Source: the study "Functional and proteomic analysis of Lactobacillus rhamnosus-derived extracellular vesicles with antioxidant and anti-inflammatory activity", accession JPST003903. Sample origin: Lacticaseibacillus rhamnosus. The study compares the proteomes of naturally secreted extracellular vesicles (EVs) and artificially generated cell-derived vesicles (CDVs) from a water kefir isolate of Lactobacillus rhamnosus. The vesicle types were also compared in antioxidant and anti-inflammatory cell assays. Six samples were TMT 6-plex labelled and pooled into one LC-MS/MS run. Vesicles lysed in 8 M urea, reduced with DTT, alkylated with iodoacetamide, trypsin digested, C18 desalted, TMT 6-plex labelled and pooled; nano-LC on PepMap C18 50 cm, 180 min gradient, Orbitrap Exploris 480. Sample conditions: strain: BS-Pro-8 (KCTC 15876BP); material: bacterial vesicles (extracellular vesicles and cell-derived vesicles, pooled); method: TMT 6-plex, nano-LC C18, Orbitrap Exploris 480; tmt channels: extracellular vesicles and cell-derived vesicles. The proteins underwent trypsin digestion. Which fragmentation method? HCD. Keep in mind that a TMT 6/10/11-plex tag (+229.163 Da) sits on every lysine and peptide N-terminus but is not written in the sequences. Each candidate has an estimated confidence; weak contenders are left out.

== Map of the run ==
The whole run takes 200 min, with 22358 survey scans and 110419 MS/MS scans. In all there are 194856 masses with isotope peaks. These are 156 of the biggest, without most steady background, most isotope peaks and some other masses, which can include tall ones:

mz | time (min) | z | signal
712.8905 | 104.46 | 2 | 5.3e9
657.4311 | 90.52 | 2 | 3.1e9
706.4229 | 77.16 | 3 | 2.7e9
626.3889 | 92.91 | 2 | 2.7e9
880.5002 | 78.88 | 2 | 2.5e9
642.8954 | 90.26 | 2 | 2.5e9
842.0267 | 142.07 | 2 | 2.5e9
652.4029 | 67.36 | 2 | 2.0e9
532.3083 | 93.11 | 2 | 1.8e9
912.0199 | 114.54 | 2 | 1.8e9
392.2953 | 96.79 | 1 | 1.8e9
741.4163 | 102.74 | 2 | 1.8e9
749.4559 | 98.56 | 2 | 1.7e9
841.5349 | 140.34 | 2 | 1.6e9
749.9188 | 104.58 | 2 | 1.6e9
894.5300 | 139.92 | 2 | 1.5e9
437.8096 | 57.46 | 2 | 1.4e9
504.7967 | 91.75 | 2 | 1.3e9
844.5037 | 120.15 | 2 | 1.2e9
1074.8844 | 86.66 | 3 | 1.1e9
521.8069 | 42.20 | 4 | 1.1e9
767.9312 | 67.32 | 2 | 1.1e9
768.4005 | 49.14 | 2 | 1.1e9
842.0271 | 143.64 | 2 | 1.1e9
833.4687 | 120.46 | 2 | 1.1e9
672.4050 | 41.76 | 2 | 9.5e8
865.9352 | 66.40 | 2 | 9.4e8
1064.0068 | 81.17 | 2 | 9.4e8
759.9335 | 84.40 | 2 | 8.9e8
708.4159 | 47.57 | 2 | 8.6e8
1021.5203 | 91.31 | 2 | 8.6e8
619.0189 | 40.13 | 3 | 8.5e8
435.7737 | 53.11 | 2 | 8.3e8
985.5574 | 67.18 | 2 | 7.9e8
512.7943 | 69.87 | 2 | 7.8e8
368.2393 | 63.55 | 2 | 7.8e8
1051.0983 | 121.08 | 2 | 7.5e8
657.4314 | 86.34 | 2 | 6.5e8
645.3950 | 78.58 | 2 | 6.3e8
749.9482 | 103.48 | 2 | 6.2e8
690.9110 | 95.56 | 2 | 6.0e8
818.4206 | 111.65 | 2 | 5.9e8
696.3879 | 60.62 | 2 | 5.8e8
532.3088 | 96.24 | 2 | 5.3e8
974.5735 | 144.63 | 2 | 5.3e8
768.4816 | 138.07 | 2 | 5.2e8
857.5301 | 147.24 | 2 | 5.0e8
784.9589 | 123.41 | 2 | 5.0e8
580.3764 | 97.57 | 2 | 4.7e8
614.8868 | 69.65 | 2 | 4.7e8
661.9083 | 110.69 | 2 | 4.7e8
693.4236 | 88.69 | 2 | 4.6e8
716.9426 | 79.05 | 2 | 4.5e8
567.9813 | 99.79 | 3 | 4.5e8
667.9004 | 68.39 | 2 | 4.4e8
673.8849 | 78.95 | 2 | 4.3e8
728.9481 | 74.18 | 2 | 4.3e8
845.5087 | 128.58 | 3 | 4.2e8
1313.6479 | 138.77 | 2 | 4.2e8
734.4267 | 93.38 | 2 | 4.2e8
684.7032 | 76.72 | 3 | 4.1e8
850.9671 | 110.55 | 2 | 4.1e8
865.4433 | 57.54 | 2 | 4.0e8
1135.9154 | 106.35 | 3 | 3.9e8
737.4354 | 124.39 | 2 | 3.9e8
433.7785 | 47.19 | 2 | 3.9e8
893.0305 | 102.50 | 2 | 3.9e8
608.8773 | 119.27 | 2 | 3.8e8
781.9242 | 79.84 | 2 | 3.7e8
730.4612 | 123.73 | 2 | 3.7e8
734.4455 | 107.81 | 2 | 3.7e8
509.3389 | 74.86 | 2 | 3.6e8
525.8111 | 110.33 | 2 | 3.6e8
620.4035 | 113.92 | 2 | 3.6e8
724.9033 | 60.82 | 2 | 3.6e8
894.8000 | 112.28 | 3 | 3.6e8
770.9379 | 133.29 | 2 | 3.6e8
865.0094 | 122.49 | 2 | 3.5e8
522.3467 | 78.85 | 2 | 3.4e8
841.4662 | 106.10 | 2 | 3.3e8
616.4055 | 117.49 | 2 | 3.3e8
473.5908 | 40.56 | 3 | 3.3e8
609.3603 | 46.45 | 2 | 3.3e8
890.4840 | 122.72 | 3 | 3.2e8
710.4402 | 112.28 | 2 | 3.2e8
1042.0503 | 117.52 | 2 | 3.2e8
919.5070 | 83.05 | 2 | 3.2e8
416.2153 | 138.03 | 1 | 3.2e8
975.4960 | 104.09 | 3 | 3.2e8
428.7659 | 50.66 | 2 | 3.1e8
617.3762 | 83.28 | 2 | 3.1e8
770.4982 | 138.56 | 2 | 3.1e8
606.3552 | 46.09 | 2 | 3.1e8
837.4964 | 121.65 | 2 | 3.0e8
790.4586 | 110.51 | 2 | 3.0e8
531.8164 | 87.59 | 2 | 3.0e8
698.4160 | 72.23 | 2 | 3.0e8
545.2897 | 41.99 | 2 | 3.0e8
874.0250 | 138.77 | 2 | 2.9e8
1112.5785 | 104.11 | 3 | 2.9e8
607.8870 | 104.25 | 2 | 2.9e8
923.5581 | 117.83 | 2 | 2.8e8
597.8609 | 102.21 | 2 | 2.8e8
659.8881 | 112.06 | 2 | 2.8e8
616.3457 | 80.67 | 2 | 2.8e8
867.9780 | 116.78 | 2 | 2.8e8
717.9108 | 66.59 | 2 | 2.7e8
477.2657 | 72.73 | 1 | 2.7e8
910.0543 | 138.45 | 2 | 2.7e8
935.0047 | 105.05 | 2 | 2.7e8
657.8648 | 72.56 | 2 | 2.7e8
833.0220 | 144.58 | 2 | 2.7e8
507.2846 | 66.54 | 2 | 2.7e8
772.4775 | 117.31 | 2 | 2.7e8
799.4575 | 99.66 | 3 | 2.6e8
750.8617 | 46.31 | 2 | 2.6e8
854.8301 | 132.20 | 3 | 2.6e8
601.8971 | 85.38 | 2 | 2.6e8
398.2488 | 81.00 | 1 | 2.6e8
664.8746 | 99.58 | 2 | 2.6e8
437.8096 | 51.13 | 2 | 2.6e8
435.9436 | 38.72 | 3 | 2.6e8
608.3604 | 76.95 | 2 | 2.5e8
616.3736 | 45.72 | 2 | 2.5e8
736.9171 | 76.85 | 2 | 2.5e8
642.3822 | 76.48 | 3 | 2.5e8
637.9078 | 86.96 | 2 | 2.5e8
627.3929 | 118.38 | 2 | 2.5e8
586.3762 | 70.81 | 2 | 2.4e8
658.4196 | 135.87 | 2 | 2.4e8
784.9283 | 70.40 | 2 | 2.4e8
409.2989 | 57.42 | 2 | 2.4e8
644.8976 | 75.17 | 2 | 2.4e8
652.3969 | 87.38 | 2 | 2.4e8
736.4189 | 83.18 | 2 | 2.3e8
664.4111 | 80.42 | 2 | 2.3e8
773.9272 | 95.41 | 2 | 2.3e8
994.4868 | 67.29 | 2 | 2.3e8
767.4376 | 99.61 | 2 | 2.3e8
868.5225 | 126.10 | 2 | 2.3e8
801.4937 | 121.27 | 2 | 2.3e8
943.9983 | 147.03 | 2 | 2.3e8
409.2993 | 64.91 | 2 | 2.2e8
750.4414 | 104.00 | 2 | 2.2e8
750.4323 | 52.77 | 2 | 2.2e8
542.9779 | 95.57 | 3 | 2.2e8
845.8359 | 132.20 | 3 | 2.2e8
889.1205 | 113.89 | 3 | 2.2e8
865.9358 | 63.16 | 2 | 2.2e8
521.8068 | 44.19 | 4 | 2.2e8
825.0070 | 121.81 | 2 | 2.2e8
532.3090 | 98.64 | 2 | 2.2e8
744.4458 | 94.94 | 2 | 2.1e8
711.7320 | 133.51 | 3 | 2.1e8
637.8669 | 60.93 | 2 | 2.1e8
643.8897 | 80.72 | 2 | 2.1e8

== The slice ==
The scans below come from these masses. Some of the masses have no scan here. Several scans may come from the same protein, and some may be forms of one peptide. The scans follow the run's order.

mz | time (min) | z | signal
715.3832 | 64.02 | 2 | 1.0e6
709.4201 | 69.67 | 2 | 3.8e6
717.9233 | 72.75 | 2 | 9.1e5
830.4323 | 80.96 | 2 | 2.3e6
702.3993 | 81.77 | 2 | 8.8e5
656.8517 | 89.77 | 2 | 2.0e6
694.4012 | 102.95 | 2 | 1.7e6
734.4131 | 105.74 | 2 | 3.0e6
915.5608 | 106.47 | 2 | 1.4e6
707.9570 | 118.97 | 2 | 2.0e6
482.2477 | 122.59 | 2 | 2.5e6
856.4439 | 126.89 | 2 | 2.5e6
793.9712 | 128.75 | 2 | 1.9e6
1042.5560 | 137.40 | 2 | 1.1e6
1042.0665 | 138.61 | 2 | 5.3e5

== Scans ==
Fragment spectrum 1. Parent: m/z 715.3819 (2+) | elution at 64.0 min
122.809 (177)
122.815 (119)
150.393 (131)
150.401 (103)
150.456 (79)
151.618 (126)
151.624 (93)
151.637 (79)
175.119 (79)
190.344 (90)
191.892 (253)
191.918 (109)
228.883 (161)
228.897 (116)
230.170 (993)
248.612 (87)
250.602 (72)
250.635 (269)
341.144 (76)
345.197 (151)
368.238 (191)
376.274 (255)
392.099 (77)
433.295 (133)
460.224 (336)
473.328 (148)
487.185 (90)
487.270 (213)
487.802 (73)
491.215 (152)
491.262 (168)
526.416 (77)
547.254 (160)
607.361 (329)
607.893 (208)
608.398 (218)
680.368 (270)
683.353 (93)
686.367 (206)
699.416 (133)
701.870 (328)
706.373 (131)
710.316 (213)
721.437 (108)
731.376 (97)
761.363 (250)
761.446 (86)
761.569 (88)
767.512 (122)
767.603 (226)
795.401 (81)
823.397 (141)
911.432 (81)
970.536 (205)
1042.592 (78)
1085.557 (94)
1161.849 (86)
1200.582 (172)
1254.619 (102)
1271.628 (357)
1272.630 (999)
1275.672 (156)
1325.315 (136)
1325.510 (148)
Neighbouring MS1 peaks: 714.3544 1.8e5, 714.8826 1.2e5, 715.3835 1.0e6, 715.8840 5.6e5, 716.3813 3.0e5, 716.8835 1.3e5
Identified fragments:
  376.27 y1
  433.30 y2
  607.36 y4
  970.54 y7
  1085.56 y8
  345.20 b1
  460.22 b2
  547.25 b3
  710.32 b4
  823.40 b5
  795.40 a5
  706.37 precursor-H2O++
  230.17 tag ion
Sequence: DDSYLSSGK [near certain]

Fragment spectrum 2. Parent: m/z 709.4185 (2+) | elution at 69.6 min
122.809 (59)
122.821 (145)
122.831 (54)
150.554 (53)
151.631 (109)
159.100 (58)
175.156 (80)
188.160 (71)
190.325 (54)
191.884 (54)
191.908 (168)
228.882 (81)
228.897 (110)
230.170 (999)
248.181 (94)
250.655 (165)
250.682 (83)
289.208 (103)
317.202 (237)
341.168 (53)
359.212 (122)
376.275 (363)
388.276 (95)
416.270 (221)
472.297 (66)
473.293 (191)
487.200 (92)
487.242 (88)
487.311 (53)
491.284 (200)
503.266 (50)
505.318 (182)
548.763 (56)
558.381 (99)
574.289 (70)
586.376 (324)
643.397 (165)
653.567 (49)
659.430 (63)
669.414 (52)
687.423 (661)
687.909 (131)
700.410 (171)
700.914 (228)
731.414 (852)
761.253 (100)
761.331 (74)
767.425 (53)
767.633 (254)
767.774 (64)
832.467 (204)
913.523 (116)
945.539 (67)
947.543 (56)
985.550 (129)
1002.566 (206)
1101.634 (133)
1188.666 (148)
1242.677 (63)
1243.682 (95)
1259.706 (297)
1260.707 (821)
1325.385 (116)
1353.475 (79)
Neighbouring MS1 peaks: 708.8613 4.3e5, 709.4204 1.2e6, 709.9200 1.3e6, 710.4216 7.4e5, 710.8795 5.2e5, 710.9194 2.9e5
Identified fragments:
  376.28 y1
  505.32 y2
  731.41 y4
  832.47 y5
  945.54 y6
  1002.57 y7
  1101.63 y8
  317.20 b1
  416.27 b2
  473.29 b3
  586.38 b4
  687.42 b5
  913.52 b7
  487.31 y2-H2O
  669.41 b5-H2O
  289.21 a1
  388.28 a2
  558.38 a4
  659.43 a5
  700.41 precursor-H2O++
  230.17 tag ion
  700.91 precursor-H2O++ isotope
Sequence: SVGLTPEEK [near certain]

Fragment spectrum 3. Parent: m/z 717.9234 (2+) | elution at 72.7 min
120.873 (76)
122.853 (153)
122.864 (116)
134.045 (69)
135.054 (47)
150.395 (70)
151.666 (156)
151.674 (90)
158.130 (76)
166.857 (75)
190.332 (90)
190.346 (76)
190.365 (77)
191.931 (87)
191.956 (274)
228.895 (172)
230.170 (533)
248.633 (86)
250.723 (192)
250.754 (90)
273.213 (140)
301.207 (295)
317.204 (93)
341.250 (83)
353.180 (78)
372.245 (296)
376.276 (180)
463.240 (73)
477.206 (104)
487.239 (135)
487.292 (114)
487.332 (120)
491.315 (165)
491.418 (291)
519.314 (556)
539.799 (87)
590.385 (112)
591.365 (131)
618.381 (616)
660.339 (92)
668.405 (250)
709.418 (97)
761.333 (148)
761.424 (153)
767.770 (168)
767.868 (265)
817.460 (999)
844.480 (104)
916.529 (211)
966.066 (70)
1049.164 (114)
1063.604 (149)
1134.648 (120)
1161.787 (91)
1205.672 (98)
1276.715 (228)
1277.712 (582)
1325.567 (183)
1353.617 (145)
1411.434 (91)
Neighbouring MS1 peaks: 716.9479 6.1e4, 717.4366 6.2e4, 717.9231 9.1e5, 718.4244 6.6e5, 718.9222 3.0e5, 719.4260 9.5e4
Identified fragments:
  376.28 y1
  591.37 y3
  817.46 y5
  916.53 y6
  1063.60 y7
  301.21 b1
  372.25 b2
  519.31 b3
  618.38 b4
  844.48 b6
  273.21 a1
  491.32 a3
  590.39 a4
  230.17 tag ion
Sequence: AAFVPESQK [near certain]

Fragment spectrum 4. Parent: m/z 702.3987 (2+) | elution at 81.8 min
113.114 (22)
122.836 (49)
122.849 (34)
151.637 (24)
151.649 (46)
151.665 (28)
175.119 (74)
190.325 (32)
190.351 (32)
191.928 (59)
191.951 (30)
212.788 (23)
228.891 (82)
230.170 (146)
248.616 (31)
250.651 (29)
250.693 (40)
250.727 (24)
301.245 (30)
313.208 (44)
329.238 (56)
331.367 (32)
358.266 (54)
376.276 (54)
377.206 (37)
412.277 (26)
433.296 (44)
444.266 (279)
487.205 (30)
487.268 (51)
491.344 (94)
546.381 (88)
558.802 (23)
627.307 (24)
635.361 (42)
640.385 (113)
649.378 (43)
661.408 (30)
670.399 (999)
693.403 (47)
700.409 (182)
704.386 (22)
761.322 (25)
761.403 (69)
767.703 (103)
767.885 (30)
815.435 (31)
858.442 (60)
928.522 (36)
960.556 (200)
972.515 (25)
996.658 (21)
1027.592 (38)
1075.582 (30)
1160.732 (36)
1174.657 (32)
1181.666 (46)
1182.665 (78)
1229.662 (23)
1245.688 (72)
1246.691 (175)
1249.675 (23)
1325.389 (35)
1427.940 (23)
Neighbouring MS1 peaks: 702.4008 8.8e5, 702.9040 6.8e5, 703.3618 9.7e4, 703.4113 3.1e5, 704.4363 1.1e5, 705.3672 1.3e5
Identified fragments:
  175.12 y1
  700.41 y7
  815.44 y8
  928.52 y9
  1027.59 y10
  377.21 b1
  704.39 b4
  761.40 b5
  412.28 b2-CH4SO
  640.39 b4-CH4SO
  670.40 precursor-CH4SO++
  230.17 tag ion
Sequence: M[Oxidation]VLN[Deamidated]GAVNAIR [very likely]

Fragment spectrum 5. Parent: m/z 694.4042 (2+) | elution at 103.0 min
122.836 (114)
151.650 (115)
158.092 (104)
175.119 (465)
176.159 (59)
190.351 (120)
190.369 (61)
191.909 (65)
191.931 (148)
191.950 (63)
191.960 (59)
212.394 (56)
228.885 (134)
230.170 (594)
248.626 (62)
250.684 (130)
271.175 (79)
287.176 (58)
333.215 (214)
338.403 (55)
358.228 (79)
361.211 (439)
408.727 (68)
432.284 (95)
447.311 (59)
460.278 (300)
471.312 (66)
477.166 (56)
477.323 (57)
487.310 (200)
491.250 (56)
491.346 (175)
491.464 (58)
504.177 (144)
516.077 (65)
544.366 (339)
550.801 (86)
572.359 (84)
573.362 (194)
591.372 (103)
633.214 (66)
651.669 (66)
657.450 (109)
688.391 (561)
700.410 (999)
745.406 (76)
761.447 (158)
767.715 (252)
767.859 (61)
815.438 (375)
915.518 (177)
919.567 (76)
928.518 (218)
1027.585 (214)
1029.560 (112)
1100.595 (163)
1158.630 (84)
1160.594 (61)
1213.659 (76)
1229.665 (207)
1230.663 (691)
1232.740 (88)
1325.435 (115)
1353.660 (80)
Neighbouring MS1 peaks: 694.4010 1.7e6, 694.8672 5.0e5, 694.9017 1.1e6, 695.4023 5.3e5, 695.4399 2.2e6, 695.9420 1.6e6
Relative to scan 4, this peptide measures about 15.99 Da lighter. Shared peaks include that scan's y1, y7, y8, y9 and y10. Moved by the same mass: that scan's b1 to 361.21, b4 to 688.39, b5 to 745.41.
Identified fragments:
  175.12 y1
  700.41 y7
  815.44 y8
  928.52 y9
  1027.59 y10
  361.21 b1
  460.28 b2
  573.36 b3
  688.39 b4
  745.41 b5
  915.52 b7
  1029.56 b8
  1100.60 b9
  158.09 y1-NH3
  271.18 y2-NH3
  333.22 a1
  432.28 a2
  230.17 tag ion
Sequence: MVLN[Deamidated]GAVNAIR [near certain]

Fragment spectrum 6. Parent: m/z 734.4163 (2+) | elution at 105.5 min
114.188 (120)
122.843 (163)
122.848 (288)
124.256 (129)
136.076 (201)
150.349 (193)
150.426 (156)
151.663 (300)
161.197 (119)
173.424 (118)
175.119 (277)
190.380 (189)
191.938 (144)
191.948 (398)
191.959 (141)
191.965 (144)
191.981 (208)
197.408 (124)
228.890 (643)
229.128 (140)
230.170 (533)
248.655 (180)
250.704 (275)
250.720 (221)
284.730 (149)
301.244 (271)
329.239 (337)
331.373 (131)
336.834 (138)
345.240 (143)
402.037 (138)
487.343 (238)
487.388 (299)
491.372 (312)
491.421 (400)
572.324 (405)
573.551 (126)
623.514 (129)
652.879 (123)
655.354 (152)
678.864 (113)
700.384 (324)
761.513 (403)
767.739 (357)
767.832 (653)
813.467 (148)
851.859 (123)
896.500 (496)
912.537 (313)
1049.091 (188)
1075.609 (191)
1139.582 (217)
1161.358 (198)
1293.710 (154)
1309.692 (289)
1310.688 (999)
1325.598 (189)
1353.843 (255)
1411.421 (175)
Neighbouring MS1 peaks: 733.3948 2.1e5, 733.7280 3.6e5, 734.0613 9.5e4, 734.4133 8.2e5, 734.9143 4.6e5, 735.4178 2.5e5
Identified fragments:
  175.12 y1
  655.35 y5
  896.50 y7
  1139.58 y9
  329.24 b1
  572.32 b3
  700.38 b4
  813.47 b5
  912.54 b6
  1075.61 b7
  1293.71 b9
  229.13 y2-NH3
  301.24 a1
  136.08 Imm-Y
  230.17 tag ion
Sequence: VQDQIVYFAR [near certain]

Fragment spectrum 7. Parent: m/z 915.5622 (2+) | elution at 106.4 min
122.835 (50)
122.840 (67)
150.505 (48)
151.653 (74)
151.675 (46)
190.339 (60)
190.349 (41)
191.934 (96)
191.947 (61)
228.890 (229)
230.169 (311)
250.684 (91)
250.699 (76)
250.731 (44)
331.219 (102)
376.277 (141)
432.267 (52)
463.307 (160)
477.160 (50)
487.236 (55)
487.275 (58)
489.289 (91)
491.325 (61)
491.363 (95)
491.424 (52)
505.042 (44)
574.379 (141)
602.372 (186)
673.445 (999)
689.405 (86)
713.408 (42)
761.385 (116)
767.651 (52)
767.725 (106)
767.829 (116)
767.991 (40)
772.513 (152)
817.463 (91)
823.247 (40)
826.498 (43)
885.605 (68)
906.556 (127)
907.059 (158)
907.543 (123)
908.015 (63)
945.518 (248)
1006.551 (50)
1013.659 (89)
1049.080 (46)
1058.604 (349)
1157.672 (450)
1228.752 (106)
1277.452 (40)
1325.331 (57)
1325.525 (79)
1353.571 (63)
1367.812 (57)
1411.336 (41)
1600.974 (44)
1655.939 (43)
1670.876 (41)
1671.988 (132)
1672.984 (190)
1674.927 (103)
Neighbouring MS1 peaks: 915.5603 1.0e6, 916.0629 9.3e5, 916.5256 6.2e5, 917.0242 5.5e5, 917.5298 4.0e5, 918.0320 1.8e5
Identified fragments:
  376.28 y1
  463.31 y2
  673.45 y4
  772.51 y5
  885.61 y6
  1013.66 y7
  1228.75 y9
  331.22 b1
  432.27 b2
  489.29 b3
  602.37 b4
  689.41 b5
  817.46 b6
  945.52 b7
  1058.60 b8
  1157.67 b9
  1367.81 b11
  574.38 a4
  906.56 precursor-H2O++
  230.17 tag ion
  907.06 precursor-H2O++ isotope
Sequence: TTGISQQIVPLSK [near certain]

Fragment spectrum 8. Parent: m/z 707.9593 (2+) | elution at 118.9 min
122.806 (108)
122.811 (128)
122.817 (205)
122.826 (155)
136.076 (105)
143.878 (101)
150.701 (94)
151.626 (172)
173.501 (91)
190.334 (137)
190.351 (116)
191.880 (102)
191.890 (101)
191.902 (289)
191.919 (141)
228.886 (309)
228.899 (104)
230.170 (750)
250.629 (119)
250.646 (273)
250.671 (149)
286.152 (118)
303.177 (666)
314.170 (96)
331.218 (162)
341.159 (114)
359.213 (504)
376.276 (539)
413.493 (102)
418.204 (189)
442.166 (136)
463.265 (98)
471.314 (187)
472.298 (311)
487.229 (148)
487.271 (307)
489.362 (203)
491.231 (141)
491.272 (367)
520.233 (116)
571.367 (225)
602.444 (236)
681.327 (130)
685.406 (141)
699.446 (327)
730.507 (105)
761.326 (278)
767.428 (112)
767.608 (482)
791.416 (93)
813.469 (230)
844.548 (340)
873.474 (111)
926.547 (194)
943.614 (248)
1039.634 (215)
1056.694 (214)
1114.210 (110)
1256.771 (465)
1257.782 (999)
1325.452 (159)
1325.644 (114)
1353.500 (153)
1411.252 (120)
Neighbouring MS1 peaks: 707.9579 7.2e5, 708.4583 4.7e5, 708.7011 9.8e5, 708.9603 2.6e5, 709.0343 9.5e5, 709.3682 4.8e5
Identified fragments:
  376.28 y1
  489.36 y2
  602.44 y3
  730.51 y4
  844.55 y5
  943.61 y6
  1056.69 y7
  359.21 b1
  472.30 b2
  571.37 b3
  685.41 b4
  813.47 b5
  926.55 b6
  1039.63 b7
  331.22 a1
  699.45 precursor-NH3++
  230.17 tag ion
Sequence: ELVNQLLK [near certain]

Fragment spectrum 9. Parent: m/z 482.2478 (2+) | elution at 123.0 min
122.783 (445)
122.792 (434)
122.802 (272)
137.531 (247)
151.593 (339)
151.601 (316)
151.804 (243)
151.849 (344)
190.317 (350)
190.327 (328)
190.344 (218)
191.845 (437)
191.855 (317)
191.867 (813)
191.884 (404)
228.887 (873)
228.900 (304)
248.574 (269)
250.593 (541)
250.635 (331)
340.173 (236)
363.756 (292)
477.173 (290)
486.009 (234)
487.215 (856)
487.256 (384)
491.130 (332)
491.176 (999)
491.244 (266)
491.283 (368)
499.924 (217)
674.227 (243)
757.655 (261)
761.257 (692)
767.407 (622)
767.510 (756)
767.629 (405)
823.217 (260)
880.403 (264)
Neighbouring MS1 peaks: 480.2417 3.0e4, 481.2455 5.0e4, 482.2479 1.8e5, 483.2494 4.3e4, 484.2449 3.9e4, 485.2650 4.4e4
Identified fragments: none
Sequence: unknown

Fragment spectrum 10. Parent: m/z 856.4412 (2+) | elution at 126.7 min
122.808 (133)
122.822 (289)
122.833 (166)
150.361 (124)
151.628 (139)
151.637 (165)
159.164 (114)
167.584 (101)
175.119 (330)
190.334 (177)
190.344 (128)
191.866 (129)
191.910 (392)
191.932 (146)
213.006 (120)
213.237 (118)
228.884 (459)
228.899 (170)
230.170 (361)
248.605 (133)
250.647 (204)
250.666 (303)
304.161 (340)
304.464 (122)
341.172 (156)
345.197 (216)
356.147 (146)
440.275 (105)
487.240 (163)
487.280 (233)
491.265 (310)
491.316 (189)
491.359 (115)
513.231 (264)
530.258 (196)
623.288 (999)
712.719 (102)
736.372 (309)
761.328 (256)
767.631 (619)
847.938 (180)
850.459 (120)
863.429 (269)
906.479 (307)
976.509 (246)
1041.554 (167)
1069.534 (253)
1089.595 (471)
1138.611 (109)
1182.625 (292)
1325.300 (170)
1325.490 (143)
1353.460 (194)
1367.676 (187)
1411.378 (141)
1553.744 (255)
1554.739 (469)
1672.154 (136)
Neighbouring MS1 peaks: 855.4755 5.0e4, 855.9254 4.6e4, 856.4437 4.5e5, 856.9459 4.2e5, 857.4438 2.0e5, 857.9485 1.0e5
Identified fragments:
  175.12 y1
  304.16 y2
  530.26 y4
  863.43 y7
  976.51 y8
  1089.60 y9
  1367.68 y11
  345.20 b1
  623.29 b3
  736.37 b4
  906.48 b6
  1069.53 b7
  1182.63 b8
  513.23 y4-NH3
  356.15 internal-PEE
  230.17 tag ion
Sequence: DYDIIGYLPEER [near certain]

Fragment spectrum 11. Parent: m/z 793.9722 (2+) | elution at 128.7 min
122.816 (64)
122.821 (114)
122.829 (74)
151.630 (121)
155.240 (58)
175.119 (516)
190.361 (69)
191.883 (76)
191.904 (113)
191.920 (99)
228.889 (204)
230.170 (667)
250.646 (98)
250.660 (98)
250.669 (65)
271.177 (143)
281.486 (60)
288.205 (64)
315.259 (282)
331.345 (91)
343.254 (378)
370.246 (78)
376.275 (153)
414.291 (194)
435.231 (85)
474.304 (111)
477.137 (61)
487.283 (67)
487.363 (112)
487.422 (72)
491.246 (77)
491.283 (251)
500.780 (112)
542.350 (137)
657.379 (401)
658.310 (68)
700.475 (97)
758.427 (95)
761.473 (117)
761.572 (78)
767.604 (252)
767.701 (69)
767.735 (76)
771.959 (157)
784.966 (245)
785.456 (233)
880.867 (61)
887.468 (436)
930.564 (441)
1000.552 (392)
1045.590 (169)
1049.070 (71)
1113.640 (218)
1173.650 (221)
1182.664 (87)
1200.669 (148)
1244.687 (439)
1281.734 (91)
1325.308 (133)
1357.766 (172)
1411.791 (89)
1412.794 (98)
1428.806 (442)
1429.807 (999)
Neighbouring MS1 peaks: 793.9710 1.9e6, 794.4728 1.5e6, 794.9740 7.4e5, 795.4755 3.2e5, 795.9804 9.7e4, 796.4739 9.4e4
Identified fragments:
  175.12 y1
  288.21 y2
  474.30 y4
  700.48 y6
  930.56 y8
  1045.59 y9
  1173.65 y10
  1244.69 y11
  343.25 b1
  414.29 b2
  542.35 b3
  657.38 b4
  758.43 b5
  887.47 b6
  1000.55 b7
  1113.64 b8
  1200.67 b9
  271.18 y2-NH3
  370.25 y3-NH3
  1182.66 b9-H2O
  1281.73 b10-H2O
  315.26 a1
  784.97 precursor-H2O++
  785.46 precursor-NH3++
  230.17 tag ion
Sequence: LAQDTELISVIR [near certain]

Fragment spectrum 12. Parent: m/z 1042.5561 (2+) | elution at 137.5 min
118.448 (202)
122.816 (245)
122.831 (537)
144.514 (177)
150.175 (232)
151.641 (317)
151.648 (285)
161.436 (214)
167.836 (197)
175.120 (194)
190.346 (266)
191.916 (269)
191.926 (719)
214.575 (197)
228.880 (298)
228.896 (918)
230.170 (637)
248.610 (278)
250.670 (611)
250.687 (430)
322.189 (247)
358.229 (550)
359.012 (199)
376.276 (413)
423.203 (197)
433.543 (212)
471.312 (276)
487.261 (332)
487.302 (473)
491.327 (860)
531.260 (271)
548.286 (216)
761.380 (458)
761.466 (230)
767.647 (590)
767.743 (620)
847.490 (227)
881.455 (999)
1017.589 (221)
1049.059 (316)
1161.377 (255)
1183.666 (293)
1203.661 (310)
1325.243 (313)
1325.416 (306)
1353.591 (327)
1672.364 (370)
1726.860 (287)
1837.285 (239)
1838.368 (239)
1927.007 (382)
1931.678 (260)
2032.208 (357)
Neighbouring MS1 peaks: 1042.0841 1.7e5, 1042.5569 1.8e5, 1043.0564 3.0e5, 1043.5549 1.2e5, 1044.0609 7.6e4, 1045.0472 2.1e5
Identified fragments:
  175.12 y1
  322.19 y2
  548.29 y4
  881.46 y7
  358.23 b1
  471.31 b2
  847.49 b5
  1017.59 b7
  1203.66 b9
  531.26 y4-NH3
  230.17 tag ion
Sequence: QIFTQAVAN[Deamidated]GYIPEFR [very likely]

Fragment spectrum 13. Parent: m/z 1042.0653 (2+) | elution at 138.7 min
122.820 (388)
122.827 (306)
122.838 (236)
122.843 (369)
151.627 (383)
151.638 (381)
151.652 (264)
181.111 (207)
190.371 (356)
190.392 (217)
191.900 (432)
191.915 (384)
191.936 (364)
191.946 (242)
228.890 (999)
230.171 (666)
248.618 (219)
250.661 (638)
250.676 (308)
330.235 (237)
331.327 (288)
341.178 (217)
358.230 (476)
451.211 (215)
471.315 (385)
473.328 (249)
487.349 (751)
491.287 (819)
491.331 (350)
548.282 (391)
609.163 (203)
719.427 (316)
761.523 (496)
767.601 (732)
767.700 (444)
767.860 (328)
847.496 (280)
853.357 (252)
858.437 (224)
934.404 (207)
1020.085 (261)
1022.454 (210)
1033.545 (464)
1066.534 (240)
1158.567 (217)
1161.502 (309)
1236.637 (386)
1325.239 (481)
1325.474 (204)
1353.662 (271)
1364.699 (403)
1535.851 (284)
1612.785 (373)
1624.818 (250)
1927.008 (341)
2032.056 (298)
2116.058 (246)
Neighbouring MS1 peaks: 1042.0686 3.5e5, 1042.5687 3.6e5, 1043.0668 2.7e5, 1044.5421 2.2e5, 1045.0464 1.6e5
Relative to scan 12, this peptide measures about 0.98 Da lighter. Recurring here: that scan's b1, b2, b5 and y4.
Identified fragments:
  548.28 y4
  1066.53 y9
  1236.64 y11
  1364.70 y12
  1612.79 y14
  358.23 b1
  471.32 b2
  719.43 b4
  847.50 b5
  1535.85 b12
  330.24 a1
  1033.55 precursor-NH3++
  230.17 tag ion
Sequence: QIFTQAVANGYIPEFR [very likely]

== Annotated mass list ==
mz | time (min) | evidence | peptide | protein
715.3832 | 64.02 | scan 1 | DDSYLSSGK | GntR family transcriptional regulator (A0AAP8J1N2)
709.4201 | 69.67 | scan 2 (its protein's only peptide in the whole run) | SVGLTPEEK | UPF0291 protein BWR10_07730 (A0A2A5L7A6) (rests on one peptide)
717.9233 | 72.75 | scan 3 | AAFVPESQK | GntR family transcriptional regulator (A0AAP8J1N2)
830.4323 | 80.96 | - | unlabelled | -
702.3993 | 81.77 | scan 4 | M[Oxidation]VLN[Deamidated]GAVNAIR | ABC transporter ATP-binding protein (A0A508YSK8)
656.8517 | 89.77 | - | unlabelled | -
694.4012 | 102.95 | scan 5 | MVLN[Deamidated]GAVNAIR | ABC transporter ATP-binding protein (A0A508YSK8)
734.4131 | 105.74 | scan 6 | VQDQIVYFAR | ABC transporter ATP-binding protein (A0A508YSK8)
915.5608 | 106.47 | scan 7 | TTGISQQIVPLSK | GntR family transcriptional regulator (A0AAP8J1N2)
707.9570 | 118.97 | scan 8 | ELVNQLLK | GntR family transcriptional regulator (A0AAP8J1N2)
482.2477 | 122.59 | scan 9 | unlabelled | -
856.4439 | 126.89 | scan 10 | DYDIIGYLPEER | ABC transporter ATP-binding protein (A0A508YSK8)
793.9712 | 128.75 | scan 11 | LAQDTELISVIR | GntR family transcriptional regulator (A0AAP8J1N2)
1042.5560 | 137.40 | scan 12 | QIFTQAVAN[Deamidated]GYIPEFR | ABC transporter ATP-binding protein (A0A508YSK8)
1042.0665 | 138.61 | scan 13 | QIFTQAVANGYIPEFR | ABC transporter ATP-binding protein (A0A508YSK8)

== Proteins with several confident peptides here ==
- Scans 1, 3, 7, 8 and 11: 5 peptides of GntR family transcriptional regulator (CYJ91_05645, A0AAP8J1N2). These scans cover residues 22-29, 113-146 and 224-232 of its 255 residues.
- Scans 4, 5, 6, 10, 12 and 13: 4 peptides of ABC transporter ATP-binding protein (E6L36_10070, A0A508YSK8). These scans cover residues 69-80, 88-97, 207-217 and 264-279 of its 298 residues.